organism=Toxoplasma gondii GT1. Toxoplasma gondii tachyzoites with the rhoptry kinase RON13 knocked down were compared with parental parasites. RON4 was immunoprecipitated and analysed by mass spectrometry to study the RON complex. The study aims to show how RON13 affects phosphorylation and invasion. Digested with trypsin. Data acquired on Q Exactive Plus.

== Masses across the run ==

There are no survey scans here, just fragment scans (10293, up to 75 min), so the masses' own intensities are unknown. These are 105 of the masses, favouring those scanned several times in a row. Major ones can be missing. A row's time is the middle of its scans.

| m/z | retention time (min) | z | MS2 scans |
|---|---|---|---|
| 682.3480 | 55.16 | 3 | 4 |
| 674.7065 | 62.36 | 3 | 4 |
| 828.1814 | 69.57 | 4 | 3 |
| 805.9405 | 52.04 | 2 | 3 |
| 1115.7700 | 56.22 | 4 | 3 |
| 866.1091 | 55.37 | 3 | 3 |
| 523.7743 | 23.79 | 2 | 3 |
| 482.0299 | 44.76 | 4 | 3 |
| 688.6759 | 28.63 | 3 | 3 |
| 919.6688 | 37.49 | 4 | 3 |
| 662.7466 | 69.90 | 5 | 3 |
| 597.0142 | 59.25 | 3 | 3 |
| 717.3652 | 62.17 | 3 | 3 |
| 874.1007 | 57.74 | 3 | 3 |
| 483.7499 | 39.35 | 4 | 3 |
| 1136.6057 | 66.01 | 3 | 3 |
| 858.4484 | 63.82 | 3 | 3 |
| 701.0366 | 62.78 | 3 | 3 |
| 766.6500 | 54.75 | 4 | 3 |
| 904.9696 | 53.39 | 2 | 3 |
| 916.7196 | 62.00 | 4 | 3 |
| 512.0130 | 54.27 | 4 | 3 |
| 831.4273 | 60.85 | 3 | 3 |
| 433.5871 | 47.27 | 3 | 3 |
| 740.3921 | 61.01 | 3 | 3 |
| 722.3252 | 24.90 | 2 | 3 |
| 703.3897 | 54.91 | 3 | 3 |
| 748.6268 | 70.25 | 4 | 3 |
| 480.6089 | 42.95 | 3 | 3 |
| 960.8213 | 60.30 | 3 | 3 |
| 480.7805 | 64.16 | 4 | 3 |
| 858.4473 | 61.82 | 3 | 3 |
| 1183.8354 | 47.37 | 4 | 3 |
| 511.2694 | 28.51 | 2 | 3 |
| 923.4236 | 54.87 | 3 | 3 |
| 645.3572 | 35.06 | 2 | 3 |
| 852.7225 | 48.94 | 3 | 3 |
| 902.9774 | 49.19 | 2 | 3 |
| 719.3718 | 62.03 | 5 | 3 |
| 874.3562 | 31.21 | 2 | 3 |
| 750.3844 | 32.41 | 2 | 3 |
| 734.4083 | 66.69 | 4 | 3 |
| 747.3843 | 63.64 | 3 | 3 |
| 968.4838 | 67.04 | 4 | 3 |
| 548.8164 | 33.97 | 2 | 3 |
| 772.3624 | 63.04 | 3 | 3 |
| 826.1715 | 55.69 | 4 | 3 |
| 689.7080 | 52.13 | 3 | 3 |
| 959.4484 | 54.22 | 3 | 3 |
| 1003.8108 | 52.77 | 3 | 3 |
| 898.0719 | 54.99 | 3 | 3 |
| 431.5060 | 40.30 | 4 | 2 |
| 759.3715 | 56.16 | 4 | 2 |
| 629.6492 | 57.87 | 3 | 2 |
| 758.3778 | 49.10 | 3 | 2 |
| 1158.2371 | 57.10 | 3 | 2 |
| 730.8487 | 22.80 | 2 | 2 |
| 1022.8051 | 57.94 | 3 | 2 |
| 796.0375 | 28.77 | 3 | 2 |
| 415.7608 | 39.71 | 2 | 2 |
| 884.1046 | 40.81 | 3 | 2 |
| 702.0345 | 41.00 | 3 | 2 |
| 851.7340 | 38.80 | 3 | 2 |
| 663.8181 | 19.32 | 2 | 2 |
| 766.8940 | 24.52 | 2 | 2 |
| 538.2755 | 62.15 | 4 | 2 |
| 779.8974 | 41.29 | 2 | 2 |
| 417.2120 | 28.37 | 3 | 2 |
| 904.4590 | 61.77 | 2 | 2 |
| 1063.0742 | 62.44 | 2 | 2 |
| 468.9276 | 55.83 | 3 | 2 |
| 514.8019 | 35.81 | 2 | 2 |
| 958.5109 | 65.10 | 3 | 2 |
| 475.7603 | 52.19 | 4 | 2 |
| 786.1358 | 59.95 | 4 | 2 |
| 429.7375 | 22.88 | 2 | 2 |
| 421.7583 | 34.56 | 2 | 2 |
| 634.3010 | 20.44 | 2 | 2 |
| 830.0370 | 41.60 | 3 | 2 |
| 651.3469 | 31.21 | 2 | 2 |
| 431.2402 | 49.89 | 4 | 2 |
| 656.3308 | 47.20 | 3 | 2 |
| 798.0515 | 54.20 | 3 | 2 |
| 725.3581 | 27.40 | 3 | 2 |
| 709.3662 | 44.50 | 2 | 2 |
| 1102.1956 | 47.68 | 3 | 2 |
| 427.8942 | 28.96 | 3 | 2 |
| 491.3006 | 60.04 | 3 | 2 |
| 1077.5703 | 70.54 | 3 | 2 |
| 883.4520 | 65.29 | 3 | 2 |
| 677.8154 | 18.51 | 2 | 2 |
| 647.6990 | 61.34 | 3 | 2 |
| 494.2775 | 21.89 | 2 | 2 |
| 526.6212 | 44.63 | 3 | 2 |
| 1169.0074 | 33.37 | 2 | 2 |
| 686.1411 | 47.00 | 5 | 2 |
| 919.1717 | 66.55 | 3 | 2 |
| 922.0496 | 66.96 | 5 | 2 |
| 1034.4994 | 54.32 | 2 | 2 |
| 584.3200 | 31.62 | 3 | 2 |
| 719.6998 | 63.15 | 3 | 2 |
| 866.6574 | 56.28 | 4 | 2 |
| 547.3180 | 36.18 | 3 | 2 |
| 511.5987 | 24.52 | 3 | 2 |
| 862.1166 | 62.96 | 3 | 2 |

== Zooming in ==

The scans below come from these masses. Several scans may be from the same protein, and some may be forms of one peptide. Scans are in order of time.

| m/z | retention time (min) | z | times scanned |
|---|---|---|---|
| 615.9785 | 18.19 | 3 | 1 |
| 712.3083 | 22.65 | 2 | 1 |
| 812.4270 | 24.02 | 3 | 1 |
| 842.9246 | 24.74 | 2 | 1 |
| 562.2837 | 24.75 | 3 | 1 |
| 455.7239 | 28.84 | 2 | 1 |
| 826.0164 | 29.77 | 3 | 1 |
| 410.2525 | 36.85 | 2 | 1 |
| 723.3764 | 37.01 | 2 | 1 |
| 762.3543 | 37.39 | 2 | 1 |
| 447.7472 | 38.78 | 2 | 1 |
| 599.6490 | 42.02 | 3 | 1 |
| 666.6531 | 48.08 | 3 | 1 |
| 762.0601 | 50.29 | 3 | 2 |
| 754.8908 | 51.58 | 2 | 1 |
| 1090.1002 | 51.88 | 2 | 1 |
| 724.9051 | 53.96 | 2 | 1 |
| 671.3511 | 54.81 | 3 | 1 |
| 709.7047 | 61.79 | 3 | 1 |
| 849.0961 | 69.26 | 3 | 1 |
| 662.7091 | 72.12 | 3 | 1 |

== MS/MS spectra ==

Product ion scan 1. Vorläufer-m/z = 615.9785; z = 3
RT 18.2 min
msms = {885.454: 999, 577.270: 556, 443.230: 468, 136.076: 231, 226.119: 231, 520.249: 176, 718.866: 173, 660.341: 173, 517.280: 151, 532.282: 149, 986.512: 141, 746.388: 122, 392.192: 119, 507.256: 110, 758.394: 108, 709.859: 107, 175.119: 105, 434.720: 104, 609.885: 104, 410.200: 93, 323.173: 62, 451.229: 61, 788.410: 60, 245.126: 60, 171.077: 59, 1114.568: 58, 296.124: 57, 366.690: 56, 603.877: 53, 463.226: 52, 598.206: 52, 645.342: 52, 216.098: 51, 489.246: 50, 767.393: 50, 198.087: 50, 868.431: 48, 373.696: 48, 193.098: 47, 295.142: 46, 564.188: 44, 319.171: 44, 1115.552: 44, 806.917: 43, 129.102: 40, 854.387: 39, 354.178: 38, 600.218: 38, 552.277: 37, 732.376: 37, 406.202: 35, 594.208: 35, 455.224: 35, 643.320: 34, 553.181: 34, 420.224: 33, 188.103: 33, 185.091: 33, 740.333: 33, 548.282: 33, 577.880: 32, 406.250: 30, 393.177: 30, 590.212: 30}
Matched peaks: y7 885.454; y7(2+) 443.230; internal PQ 226.119; y12(2+) 718.866; y5 660.341; internal PPPPQ 517.280; y4 532.282; y8 986.512; b4-18 392.192; b5 507.256; y13-18(2+) 758.394; y12-18(2+) 709.859; y1 175.119; y7-17(2+) 434.720; b4 410.200; internal PPQ 323.173; internal PPQQ 451.229; y6 788.410; y9 1114.568; b3-17 296.124; b2 216.098; b5-18 489.246; y13(2+) 767.393; b2-18 198.087; y7-17 868.431; b3-18 295.142; y14-18(2+) 806.917; internal PQQ 354.178; internal PPQQT 552.277; b7 732.376; internal PQQT 455.224; y5-17 643.320; internal PPPQ 420.224; a2 188.103; internal SP 185.091; internal PPPQQ 548.282; b4-17 393.177
Best hit: QSPPPPQQTPQQTQQR (prob. 0.99)

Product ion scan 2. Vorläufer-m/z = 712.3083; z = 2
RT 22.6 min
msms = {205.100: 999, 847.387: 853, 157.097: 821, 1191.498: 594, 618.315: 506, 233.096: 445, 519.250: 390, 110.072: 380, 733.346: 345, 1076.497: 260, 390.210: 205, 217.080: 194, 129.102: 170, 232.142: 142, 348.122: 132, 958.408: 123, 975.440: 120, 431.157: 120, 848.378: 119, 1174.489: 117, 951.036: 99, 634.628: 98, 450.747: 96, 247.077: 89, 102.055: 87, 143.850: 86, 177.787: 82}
Matched peaks: a2 205.100; y8 847.387; y6 618.315; b2 233.096; y5 519.250; y7 733.346; y10 1076.497; y4 390.210; internal DT 217.080; y2 232.142; b3 348.122; y9-17 958.408; y9 975.440; b4-18 431.157; immonium E 102.055
Best hit: TMDTQNDVESAGR (prob. 0.99)

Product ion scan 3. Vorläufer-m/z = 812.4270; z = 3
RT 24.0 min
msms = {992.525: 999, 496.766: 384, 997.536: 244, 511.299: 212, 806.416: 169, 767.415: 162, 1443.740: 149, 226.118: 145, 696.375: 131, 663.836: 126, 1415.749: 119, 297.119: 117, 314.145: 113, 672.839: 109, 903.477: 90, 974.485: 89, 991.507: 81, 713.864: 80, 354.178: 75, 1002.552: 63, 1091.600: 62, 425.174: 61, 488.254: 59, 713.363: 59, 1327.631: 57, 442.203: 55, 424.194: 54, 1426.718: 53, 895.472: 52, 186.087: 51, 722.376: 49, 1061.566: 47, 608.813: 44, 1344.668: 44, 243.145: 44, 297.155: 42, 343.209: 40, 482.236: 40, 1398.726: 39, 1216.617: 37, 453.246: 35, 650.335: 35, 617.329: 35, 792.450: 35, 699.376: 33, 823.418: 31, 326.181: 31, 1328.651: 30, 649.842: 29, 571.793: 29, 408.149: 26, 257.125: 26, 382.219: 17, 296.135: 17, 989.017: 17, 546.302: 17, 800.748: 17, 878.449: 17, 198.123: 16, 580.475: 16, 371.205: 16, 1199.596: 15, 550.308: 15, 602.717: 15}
Matched peaks: y10 992.525; y10(2+) 496.766; y20(2+) 997.536; y5 511.299; prec-18(3+) 806.416; y8 767.415; b14 1443.740; internal QP 226.118; y7 696.375; b13-18(2+) 663.836; a14 1415.749; b3-17 297.119; b3 314.145; b13(2+) 672.839; b9-17 974.485; b9 991.507; b14-17(2+) 713.864; internal QQP 354.178; y11 1091.600; b4-17 425.174; y10-17(2+) 488.254; b14-18(2+) 713.363; b4 442.203; b4-18 424.194; b14-17 1426.718; y9 895.472; b2 186.087; b14(2+) 722.376; y21(2+) 1061.566; b12(2+) 608.813; b13 1344.668; internal PQA 297.155; y3 343.209; internal QQPQ 482.236; b12 1216.617; internal QVPQ 453.246; b7 823.418; y3-17 326.181; b11-17(2+) 571.793; internal QQ 257.125; internal PQR 382.219; b3-18 296.135; y20-17(2+) 989.017; y11(2+) 546.302; y9-17 878.449; internal QP-28 198.123; b12-17 1199.596; internal PQRPA 550.308
Best hit: QGQQPQRPAPAGQVPQAGQPAPAR (prob. 0.99)

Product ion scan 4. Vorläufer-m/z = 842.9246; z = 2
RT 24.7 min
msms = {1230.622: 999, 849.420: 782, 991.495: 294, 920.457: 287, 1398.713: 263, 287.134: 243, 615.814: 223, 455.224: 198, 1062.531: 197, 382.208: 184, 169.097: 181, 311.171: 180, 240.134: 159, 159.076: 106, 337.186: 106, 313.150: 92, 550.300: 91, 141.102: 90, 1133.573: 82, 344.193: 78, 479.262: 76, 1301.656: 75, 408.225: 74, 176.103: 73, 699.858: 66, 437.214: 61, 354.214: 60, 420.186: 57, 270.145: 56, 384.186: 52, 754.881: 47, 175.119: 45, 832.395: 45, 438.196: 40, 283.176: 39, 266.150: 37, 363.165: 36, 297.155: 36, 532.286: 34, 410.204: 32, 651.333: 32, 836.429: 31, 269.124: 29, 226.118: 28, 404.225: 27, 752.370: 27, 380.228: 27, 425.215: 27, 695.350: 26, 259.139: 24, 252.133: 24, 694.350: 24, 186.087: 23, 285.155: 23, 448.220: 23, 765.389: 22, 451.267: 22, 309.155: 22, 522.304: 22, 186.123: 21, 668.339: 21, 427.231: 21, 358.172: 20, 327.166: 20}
Matched peaks: y12 1230.622; y7 849.420; y9 991.495; y8 920.457; y14 1398.713; b3 287.134; y12(2+) 615.814; b5 455.224; y10 1062.531; internal PAAAA 382.208; internal PA 169.097; internal APAA 311.171; internal APA 240.134; b2 159.076; internal PAPA 337.186; internal PA-28 141.102; y11 1133.573; internal PAPAAA 479.262; y13 1301.656; internal PAPAA 408.225; y14(2+) 699.858; b5-18 437.214; b4 384.186; y15-18(2+) 754.881; y1 175.119; y7-17 832.395; b5-17 438.196; internal PAP 266.150; internal QPA 297.155; y4 532.286; y13(2+) 651.333; b10 836.429; b3-18 269.124; internal QP 226.118; y3 404.225; y6 752.370; y5 695.350; a3 259.139; b8 694.350; internal GQ 186.087; internal AAAA 285.155; b9 765.389; a5 427.231; internal QTQ 358.172
Best hit: TGQPAPAAAAPGYQTQR (prob. 0.99)

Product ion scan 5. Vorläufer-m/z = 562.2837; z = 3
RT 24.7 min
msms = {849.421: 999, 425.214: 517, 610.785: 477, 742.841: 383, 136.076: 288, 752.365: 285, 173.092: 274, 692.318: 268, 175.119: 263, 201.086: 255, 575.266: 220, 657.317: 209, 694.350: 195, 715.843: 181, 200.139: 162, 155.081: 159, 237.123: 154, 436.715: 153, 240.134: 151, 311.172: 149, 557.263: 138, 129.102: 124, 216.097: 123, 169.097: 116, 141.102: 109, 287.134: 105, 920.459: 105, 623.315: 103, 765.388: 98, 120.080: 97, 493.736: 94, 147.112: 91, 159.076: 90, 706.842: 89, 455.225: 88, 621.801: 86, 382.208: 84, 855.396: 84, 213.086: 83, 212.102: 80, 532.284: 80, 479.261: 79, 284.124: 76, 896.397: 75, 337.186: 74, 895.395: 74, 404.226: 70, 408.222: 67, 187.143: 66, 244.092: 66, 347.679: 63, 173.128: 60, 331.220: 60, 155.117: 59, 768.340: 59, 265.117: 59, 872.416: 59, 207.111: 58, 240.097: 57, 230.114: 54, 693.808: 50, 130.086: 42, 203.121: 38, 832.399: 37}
The same neutral mass as scan 4, at another charge and at about the same time. Recurring here: scan 4's b8, b9, y1, y3, y4, y6, y7 and y8.
Matched peaks: y7 849.421; y7(2+) 425.214; immonium Y 136.076; y6 752.365; y1 175.119; b8 694.350; internal APA 240.134; internal APAA 311.172; b3 287.134; y8 920.459; b7 623.315; b9 765.388; b2 159.076; b5 455.225; internal PAAAA 382.208; y4 532.284; internal PAPAAA 479.261; internal PAPA 337.186; y3 404.226; internal PAPAA 408.222; y7-17 832.399
Best hit: TGQPAPAAAAPGYQTQR (prob. 0.99)

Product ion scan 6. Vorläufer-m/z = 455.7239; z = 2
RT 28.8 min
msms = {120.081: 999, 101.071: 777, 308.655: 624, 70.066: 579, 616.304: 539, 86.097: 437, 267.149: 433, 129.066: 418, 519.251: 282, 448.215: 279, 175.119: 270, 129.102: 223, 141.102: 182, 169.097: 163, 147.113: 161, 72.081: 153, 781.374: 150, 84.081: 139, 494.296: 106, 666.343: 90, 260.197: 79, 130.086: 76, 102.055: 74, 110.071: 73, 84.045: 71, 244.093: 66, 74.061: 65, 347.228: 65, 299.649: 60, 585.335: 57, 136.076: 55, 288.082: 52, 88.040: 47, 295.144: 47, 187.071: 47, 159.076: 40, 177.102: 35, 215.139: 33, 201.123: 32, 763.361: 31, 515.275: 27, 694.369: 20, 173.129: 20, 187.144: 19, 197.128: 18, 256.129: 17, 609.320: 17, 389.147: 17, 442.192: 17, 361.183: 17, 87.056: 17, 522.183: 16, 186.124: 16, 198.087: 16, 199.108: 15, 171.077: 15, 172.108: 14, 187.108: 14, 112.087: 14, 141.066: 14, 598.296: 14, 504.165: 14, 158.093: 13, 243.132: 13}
Matched peaks: immonium F 120.081; internal AG-28 101.071; y6(2+) 308.655; immonium P 70.066; y6 616.304; a2 267.149; internal AG 129.066; y5 519.251; y1 175.119; immonium T 74.061; y6-18(2+) 299.649; immonium D 88.040; b2 295.144; internal PDTAG 442.192; immonium R-17 112.087; y6-18 598.296; y1-17 158.093
Best hit: FFPDTAGR (prob. 0.55)

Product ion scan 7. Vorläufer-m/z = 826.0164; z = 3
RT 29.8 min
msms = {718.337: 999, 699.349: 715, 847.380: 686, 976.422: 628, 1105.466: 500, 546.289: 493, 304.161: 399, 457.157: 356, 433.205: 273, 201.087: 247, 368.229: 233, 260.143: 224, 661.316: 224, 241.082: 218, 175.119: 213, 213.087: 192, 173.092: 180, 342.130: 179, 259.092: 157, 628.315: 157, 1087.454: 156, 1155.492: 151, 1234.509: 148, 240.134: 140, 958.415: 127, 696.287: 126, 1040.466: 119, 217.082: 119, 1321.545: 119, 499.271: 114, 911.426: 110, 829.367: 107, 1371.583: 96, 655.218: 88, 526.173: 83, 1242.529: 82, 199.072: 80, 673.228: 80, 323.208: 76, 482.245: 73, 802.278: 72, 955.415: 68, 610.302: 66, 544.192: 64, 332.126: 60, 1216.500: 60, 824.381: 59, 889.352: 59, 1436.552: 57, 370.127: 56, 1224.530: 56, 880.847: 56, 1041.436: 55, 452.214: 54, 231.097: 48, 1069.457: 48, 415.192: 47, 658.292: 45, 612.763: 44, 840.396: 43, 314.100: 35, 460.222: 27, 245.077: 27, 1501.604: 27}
Matched peaks: y6 718.337; b7 699.349; y7 847.380; y8 976.422; y9 1105.466; y4 546.289; y2 304.161; internal PDED 457.157; y3 433.205; b2 201.087; internal KPAA 368.229; internal MK 260.143; y5 661.316; internal EE-18 241.082; y1 175.119; internal PD 213.087; a2 173.092; internal PDE 342.130; internal EE 259.092; b6 628.315; y9-18 1087.454; b11 1155.492; y10 1234.509; internal PAA 240.134; y8-18 958.415; b10 1040.466; internal SE 217.082; y11 1321.545; b9 911.426; y7-18 829.367; b13 1371.583; b12 1242.529; internal SE-18 199.072; internal PDEDSE 673.228; b6-18 610.302; internal PDEDS 544.192; b3 332.126; y10-18 1216.500; y15(2+) 889.352; y12 1436.552; b12-18 1224.530; internal PAAPD 452.214; internal EE-28 231.097; y3-18 415.192; b12-18(2+) 612.763; b4 460.222; internal DE 245.077
Best hit: AEMKPAAPDEDSEEEEGDLEER (prob. 0.99)

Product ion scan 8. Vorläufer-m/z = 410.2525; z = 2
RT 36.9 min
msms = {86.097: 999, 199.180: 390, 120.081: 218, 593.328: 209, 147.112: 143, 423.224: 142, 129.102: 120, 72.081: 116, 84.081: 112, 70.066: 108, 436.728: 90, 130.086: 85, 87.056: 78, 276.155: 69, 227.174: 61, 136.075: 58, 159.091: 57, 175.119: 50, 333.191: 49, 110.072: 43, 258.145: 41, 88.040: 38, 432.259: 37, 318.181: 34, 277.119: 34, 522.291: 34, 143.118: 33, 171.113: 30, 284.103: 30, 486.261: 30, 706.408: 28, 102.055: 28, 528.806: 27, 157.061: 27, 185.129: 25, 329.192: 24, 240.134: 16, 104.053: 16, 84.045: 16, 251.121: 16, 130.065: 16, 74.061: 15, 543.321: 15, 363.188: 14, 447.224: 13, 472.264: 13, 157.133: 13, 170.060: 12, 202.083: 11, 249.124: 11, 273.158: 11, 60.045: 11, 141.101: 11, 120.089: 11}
Matched peaks: immonium L/I 86.097; a2 199.180; immonium F 120.081; y5 593.328; y1 147.112; y1-18 129.102; immonium K-17 84.081; y1-17 130.086; b2 227.174; immonium D 88.040; y4 522.291; y6 706.408; internal IA 185.129; internal IADF 447.224; internal IA-28 157.133
Best hit: LIADFIK (prob. 0.65); else LLFEVAK (prob. 0.25)

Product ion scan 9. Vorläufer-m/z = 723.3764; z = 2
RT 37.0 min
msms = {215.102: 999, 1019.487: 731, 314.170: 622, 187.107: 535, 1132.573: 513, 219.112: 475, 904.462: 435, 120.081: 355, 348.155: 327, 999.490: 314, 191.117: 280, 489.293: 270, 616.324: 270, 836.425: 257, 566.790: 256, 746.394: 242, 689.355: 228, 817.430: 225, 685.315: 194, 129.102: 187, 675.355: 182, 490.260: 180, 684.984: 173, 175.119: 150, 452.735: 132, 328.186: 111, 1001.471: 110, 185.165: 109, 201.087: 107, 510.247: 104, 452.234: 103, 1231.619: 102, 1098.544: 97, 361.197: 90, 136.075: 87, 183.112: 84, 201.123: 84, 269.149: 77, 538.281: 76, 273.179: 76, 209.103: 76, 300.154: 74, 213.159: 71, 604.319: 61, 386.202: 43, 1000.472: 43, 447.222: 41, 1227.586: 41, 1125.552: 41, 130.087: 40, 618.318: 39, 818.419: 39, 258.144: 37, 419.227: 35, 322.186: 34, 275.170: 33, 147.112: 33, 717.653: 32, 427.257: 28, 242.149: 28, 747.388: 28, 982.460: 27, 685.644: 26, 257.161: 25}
Matched peaks: b2 215.102; y9 1019.487; b3 314.170; a2 187.107; y10 1132.573; y8 904.462; y3 489.293; y11(2+) 616.324; y10(2+) 566.790; y6 746.394; y7 817.430; y5 675.355; y1 175.119; y8(2+) 452.735; internal VLD 328.186; y9-18 1001.471; internal VL-28 185.165; y9(2+) 510.247; y2 361.197; internal VL 213.159; y4 604.319; internal AADK 386.202; b4 427.257
Best hit: DVVLDSAAADKWR (prob. 0.99)

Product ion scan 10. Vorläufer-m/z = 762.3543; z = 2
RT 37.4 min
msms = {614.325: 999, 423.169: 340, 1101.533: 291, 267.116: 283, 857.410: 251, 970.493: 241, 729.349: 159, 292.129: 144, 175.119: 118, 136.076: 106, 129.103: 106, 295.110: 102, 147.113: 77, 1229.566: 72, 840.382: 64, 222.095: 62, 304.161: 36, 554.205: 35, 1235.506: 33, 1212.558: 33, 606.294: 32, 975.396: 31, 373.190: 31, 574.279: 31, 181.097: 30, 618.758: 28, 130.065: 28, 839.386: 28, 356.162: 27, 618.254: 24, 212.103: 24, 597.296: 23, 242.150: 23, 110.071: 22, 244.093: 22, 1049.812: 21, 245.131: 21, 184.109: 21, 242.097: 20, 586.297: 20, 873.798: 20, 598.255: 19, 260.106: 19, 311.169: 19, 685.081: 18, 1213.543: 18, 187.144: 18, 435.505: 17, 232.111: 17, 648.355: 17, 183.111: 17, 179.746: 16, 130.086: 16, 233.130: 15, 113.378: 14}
Matched peaks: y5 614.325; b3 423.169; y9 1101.533; a2 267.116; y7 857.410; y8 970.493; y6 729.349; internal YQ 292.129; y1 175.119; immonium Y 136.076; b2 295.110; y7-17 840.382; y2 304.161; b4 554.205; y10-17 1212.558; y10-18(2+) 606.294; internal QML 373.190; internal PN 212.103; y5-17 597.296; internal LQ 242.150; internal QD 244.093; internal ML 245.131; internal PN-28 184.109; internal QM 260.106; internal PNV 311.169; internal QM-28 232.111
Best hit: MYQMLQDPNVER (prob. 0.99)

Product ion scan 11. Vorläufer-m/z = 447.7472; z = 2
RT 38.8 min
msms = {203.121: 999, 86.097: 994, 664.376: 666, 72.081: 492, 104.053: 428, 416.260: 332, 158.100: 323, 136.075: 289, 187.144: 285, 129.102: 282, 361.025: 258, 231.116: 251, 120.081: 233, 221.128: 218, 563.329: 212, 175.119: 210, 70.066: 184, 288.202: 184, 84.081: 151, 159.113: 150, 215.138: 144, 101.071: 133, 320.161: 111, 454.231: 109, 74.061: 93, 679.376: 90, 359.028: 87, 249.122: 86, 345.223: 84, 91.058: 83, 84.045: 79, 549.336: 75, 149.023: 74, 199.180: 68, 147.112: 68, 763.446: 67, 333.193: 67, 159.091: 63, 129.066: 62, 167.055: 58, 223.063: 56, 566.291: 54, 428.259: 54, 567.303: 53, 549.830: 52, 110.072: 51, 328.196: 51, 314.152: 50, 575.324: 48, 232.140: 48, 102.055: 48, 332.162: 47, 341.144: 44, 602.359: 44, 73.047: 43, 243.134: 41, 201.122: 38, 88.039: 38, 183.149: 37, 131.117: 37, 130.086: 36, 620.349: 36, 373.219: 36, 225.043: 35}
Matched peaks: a2 203.121; immonium L/I 86.097; y6 664.376; immonium V 72.081; immonium M 104.053; y4 416.260; b2 231.116; immonium F 120.081; internal TF-28 221.128; y5 563.329; y1 175.119; internal TFA 320.161; immonium T 74.061; internal TF 249.122; y3 345.223; y7 763.446; y3-17 328.196; b3-18 314.152; y2 232.140; b3 332.162; internal VT 201.122; y7-18(2+) 373.219
Best hit: MVTFAIGR (prob. 0.99)

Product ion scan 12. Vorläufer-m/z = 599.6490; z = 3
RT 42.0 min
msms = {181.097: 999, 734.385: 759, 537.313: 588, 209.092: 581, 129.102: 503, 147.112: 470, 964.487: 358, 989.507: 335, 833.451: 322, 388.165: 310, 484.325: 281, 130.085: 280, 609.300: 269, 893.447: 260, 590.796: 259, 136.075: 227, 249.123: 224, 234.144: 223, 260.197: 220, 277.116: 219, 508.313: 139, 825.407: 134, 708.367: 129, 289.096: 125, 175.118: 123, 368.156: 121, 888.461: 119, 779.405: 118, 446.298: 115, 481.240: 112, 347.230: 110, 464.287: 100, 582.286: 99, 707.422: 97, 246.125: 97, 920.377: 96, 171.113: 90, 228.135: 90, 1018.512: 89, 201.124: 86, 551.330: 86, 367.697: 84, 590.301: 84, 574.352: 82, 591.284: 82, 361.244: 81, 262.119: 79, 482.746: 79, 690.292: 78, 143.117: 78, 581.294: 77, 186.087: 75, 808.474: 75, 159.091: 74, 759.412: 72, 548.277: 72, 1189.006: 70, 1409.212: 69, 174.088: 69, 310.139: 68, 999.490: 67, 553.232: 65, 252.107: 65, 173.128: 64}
Matched peaks: y6 734.385; y1-18 129.102; y1 147.112; b9 964.487; y7 833.451; internal VC[Carbamidomethyl]Q 388.165; y1-17 130.085; b5 609.300; b8 893.447; y2 234.144; b6 708.367; b3 368.156; b7 779.405; y4 446.298; b4 481.240; y3 347.230; y6(2+) 367.697; y5 574.352; b5-18 591.284; b9(2+) 482.746
Best hit: TEHIQVANAVC[Carbamidomethyl]QVLSK (prob. 0.99)

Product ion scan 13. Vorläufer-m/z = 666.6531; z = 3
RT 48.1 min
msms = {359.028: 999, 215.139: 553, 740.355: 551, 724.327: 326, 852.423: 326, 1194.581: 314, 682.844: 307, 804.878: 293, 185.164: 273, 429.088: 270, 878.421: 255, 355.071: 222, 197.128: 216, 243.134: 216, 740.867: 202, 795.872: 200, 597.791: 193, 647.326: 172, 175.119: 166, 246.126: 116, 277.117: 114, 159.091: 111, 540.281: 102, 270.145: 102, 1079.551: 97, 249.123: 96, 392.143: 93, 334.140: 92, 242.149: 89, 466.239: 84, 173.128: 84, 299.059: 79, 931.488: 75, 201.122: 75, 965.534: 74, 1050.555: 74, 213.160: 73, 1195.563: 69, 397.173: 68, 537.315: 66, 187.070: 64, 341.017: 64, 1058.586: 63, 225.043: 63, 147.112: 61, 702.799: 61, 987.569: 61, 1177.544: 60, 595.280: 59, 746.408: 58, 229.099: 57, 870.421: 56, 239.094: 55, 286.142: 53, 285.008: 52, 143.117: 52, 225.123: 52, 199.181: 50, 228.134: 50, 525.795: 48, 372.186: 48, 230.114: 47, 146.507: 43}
Matched peaks: a2 215.139; y12(2+) 740.355; y5 724.327; y6 852.423; y9 1194.581; y11(2+) 682.844; y13(2+) 804.878; y14(2+) 878.421; b2 243.134; y13-18(2+) 795.872; y9(2+) 597.791; y10(2+) 647.326; y1 175.119; internal FE 277.117; y8(2+) 540.281; y8 1079.551; internal FE-28 249.123; internal FED 392.143; y3 466.239; internal DA 187.070; y9-17 1177.544; y4 595.280; internal DAV 286.142; b2-18 225.123; internal NL 228.134; b3-18 372.186
Best hit: ELFEDAVDNLKEEYQR (prob. 0.99)

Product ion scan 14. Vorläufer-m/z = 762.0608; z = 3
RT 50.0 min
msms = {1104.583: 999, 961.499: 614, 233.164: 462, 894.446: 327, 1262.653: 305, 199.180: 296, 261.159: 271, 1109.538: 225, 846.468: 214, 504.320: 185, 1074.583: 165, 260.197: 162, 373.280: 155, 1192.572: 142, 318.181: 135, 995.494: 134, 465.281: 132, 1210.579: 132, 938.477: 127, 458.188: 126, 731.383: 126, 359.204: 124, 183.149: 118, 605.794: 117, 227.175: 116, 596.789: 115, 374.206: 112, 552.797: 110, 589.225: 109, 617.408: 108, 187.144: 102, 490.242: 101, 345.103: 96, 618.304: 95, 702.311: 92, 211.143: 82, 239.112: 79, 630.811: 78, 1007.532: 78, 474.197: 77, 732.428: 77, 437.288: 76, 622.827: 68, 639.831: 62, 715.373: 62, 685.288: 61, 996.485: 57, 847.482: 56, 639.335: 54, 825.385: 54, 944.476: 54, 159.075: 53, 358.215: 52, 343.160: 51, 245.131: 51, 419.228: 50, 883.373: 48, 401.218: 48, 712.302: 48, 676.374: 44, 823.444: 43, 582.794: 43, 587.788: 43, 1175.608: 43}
Matched peaks: y8 961.499; a2 199.180; y7 846.468; y4 504.320; y9 1074.583; y2 260.197; y3 373.280; b11-17 1192.572; b4 465.281; internal LDND 458.188; b2 227.175; b11-17(2+) 596.789; y5 617.408; y3(2+) 187.144; internal DND 345.103; internal NDIM 474.197; y6 732.428; a4 437.288; b15-17(2+) 825.385; y8-17 944.476; internal IML 358.215; internal LDN 343.160; b6 676.374; b7 823.444
Best hit: IITHPNFNGNTLDNDIMLIK isolated at M+1 (prob. 0.90)

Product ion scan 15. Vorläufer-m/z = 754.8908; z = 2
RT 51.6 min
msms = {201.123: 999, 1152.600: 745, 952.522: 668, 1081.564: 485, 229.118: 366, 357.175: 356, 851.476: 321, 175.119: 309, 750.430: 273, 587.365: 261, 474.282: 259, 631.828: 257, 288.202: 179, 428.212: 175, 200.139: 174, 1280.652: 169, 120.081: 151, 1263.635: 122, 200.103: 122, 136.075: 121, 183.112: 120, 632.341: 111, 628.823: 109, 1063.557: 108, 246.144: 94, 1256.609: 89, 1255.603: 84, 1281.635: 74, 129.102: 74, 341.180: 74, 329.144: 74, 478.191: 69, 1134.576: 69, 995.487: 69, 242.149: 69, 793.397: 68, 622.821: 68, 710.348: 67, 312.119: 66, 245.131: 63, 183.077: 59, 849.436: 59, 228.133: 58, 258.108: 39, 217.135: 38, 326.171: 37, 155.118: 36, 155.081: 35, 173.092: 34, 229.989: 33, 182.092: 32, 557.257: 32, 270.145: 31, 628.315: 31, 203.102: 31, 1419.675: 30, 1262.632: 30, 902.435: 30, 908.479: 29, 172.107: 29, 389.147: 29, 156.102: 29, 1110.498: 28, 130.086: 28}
Matched peaks: a2 201.123; y9 1152.600; y7 952.522; y8 1081.564; b2 229.118; b3 357.175; y6 851.476; y1 175.119; y5 750.430; y4 587.365; y3 474.282; y10-18(2+) 631.828; y2 288.202; b4 428.212; y10 1280.652; y10-17 1263.635; internal QA 200.103; immonium Y 136.075; y8-18 1063.557; internal QAE 329.144; internal IQ 242.149; b5 557.257; internal TT 203.102; internal QA-28 172.107
Best hit: DIQAETTYLWIR (prob. 0.99)

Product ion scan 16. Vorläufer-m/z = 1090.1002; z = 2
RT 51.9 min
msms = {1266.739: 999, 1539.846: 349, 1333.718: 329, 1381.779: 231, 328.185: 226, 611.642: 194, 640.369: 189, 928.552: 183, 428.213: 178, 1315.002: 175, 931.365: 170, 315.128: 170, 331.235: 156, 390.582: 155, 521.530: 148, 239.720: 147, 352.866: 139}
Matched peaks: y11 1266.739; y14 1539.846; b13-17 1333.718; y12 1381.779; b3 328.185; b6 640.369; y8 928.552; internal LDAQ 428.213; internal DAQ 315.128; y3 331.235
Best hit: VLDAQLSADPLQVQEQLLAK (prob. 0.90)

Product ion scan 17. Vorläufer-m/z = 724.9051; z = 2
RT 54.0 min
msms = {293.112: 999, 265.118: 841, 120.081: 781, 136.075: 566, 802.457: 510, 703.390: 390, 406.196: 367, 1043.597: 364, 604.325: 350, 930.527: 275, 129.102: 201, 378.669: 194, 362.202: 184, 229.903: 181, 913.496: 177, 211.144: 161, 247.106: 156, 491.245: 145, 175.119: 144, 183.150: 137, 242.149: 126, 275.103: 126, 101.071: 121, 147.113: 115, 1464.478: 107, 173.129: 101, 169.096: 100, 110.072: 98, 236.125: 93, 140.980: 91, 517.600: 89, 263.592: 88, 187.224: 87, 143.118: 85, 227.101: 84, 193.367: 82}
Matched peaks: b2 293.112; a2 265.118; immonium Y 136.075; y7 802.457; y6 703.390; b3 406.196; y9 1043.597; y5 604.325; y8 930.527; y1-18 129.102; y3 362.202; y8-17 913.496; y4 491.245; internal IQ 242.149; b2-18 275.103; immonium Q 101.071; y1 147.113
Best hit: EYIIQVVLENTK (prob. 0.99)

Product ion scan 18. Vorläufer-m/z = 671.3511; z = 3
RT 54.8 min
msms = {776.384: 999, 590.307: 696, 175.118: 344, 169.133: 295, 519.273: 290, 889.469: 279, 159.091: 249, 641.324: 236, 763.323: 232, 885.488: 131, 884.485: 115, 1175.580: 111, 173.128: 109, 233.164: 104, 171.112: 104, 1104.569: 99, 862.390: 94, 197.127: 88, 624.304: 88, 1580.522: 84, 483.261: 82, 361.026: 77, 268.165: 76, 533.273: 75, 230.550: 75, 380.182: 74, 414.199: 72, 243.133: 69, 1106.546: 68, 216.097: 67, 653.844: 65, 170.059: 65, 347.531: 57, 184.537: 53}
Matched peaks: y6 776.384; y5 590.307; y1 175.118; internal PV-28 169.133; y4 519.273; y7 889.469; immonium W 159.091; b6 641.324; b2 171.112; y9 1104.569; internal PV 197.127; b6-17 624.304; internal PVA 268.165; y6-17(2+) 380.182; b4 414.199; b11-17 1106.546; internal SQ 216.097
Best hit: LGDQVQPVASQIWAC[Carbamidomethyl]LAR (prob. 0.99)

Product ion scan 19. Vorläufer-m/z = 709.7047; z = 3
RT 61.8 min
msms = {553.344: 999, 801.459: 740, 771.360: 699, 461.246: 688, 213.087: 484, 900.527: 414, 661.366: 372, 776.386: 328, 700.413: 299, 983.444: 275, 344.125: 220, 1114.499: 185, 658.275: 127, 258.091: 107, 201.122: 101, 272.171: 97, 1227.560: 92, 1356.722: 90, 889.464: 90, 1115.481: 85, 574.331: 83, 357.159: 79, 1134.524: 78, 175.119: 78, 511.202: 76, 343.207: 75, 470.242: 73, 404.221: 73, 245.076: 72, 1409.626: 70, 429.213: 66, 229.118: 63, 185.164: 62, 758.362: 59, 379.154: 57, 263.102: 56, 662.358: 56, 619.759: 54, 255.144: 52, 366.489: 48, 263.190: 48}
Matched peaks: y5 553.344; y7 801.459; b6 771.360; internal PD 213.087; y8 900.527; y6 700.413; b8 983.444; internal PDM 344.125; b5 658.275; internal VT 201.122; y2 272.171; b10 1227.560; y12 1356.722; y1 175.119; b4 511.202; y3 343.207; b3-18 379.154; y2-17 255.144
Best hit: HMQNFIPDMLVTFPLAPR (prob. 0.90)
Further peaks fit a co-eluting peptide: AASPC[Carbamidomethyl]VLFFDELDSIGTQR, 3+, precursor 709.35. Ions: y3 404.221; y4 461.246; y5 574.331; y7 776.386

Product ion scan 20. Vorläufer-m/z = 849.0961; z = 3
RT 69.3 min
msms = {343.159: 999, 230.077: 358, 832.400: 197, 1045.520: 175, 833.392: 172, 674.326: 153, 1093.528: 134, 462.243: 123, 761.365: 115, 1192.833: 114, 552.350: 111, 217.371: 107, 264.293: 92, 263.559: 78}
Matched peaks: b3 343.159; b2 230.077; y7 832.400; y18(2+) 1045.520; y14-18(2+) 833.392; y5 674.326; y9 1093.528; y3 462.243; y6 761.365
Best hit: NDILPPVIQFVSENFASPDWTR (prob. 0.90)

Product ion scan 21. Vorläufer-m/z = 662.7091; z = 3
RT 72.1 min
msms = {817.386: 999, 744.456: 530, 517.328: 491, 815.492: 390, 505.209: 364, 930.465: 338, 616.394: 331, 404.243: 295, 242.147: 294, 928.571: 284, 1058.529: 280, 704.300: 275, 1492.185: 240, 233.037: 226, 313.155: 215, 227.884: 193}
Matched peaks: b7 817.386; y7 744.456; y5 517.328; y8 815.492; internal PFME 505.209; b8 930.465; y6 616.394; y4 404.243; internal QL 242.147; y9 928.571; b9 1058.529; b6 704.300
Best hit: APFMEQLLQLAQVLGTVK (prob. 0.99)

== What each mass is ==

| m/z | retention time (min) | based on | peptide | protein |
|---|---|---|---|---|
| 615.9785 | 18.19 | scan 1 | QSPPPPQQTPQQTQQR | Emp24/gp25L/p24 family protein (S7W275) |
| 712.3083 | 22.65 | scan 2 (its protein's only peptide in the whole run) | TMDTQNDVESAGR | Microneme protein MIC5 (S7W847) (rests on one peptide) |
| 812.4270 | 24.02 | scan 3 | QGQQPQRPAPAGQVPQAGQPAPAR | Emp24/gp25L/p24 family protein (S7W275) |
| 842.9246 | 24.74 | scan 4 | TGQPAPAAAAPGYQTQR | Emp24/gp25L/p24 family protein (S7W275) |
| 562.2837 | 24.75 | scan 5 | TGQPAPAAAAPGYQTQR | Emp24/gp25L/p24 family protein (S7W275) |
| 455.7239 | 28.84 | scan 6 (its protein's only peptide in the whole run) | FFPDTAGR (uncertain) | Transmembrane protein (S7W8I6), if the peptide is right (rests on one peptide) |
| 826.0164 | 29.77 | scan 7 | AEMKPAAPDEDSEEEEGDLEER | Emp24/gp25L/p24 family protein (S7W275) |
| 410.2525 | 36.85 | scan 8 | LIADFIK (uncertain) | DNA 3'-5' helicase (S7UMF2), if the peptide is right |
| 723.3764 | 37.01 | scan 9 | DVVLDSAAADKWR | HEAT repeat-containing protein (A0A125YVL7) |
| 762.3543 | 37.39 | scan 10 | MYQMLQDPNVER | HEAT repeat-containing protein (A0A125YVL7) |
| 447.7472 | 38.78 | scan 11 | MVTFAIGR | Emp24/gp25L/p24 family protein (S7W275) |
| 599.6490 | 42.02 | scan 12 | TEHIQVANAVC[Carbamidomethyl]QVLSK | HEAT repeat-containing protein (A0A125YVL7) |
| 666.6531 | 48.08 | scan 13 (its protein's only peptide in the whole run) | ELFEDAVDNLKEEYQR | WW domain protein (S7UIC6) (rests on one peptide) |
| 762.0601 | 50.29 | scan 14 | IITHPNFNGNTLDNDIMLIK isolated at M+1 | Trypsin (P00761) of Sus scrofa, a contaminant |
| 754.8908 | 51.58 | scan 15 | DIQAETTYLWIR | Emp24/gp25L/p24 family protein (S7W275) |
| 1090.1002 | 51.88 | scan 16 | VLDAQLSADPLQVQEQLLAK | HEAT repeat-containing protein (A0A125YVL7) |
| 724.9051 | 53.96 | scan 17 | EYIIQVVLENTK | HEAT repeat-containing protein (A0A125YVL7) |
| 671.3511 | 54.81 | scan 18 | LGDQVQPVASQIWAC[Carbamidomethyl]LAR | HEAT repeat-containing protein (A0A125YVL7) |
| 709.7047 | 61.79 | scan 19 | HMQNFIPDMLVTFPLAPR | Emp24/gp25L/p24 family protein (S7W275) |
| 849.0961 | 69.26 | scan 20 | NDILPPVIQFVSENFASPDWTR | HEAT repeat-containing protein (A0A125YVL7) |
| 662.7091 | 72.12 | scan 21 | APFMEQLLQLAQVLGTVK | HEAT repeat-containing protein (A0A125YVL7) |

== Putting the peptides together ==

- Scans 1, 3, 4, 5, 7, 11, 15 and 19: 7 peptides of Emp24/gp25L/p24 family protein (TGGT1_310750, S7W275). These scans cover residues 215-255, 269-284, 365-386, 413-430, 509-516 and 543-554 of its 601 residues.
- Scans 9, 10, 12, 16, 17, 18, 20 and 21: 8 peptides of HEAT repeat-containing protein (TGGT1_295040, A0A125YVL7). These scans cover residues 58-77, 92-104, 124-139, 263-274, 413-434, 644-661, 783-794 and 932-949 of its 971 residues.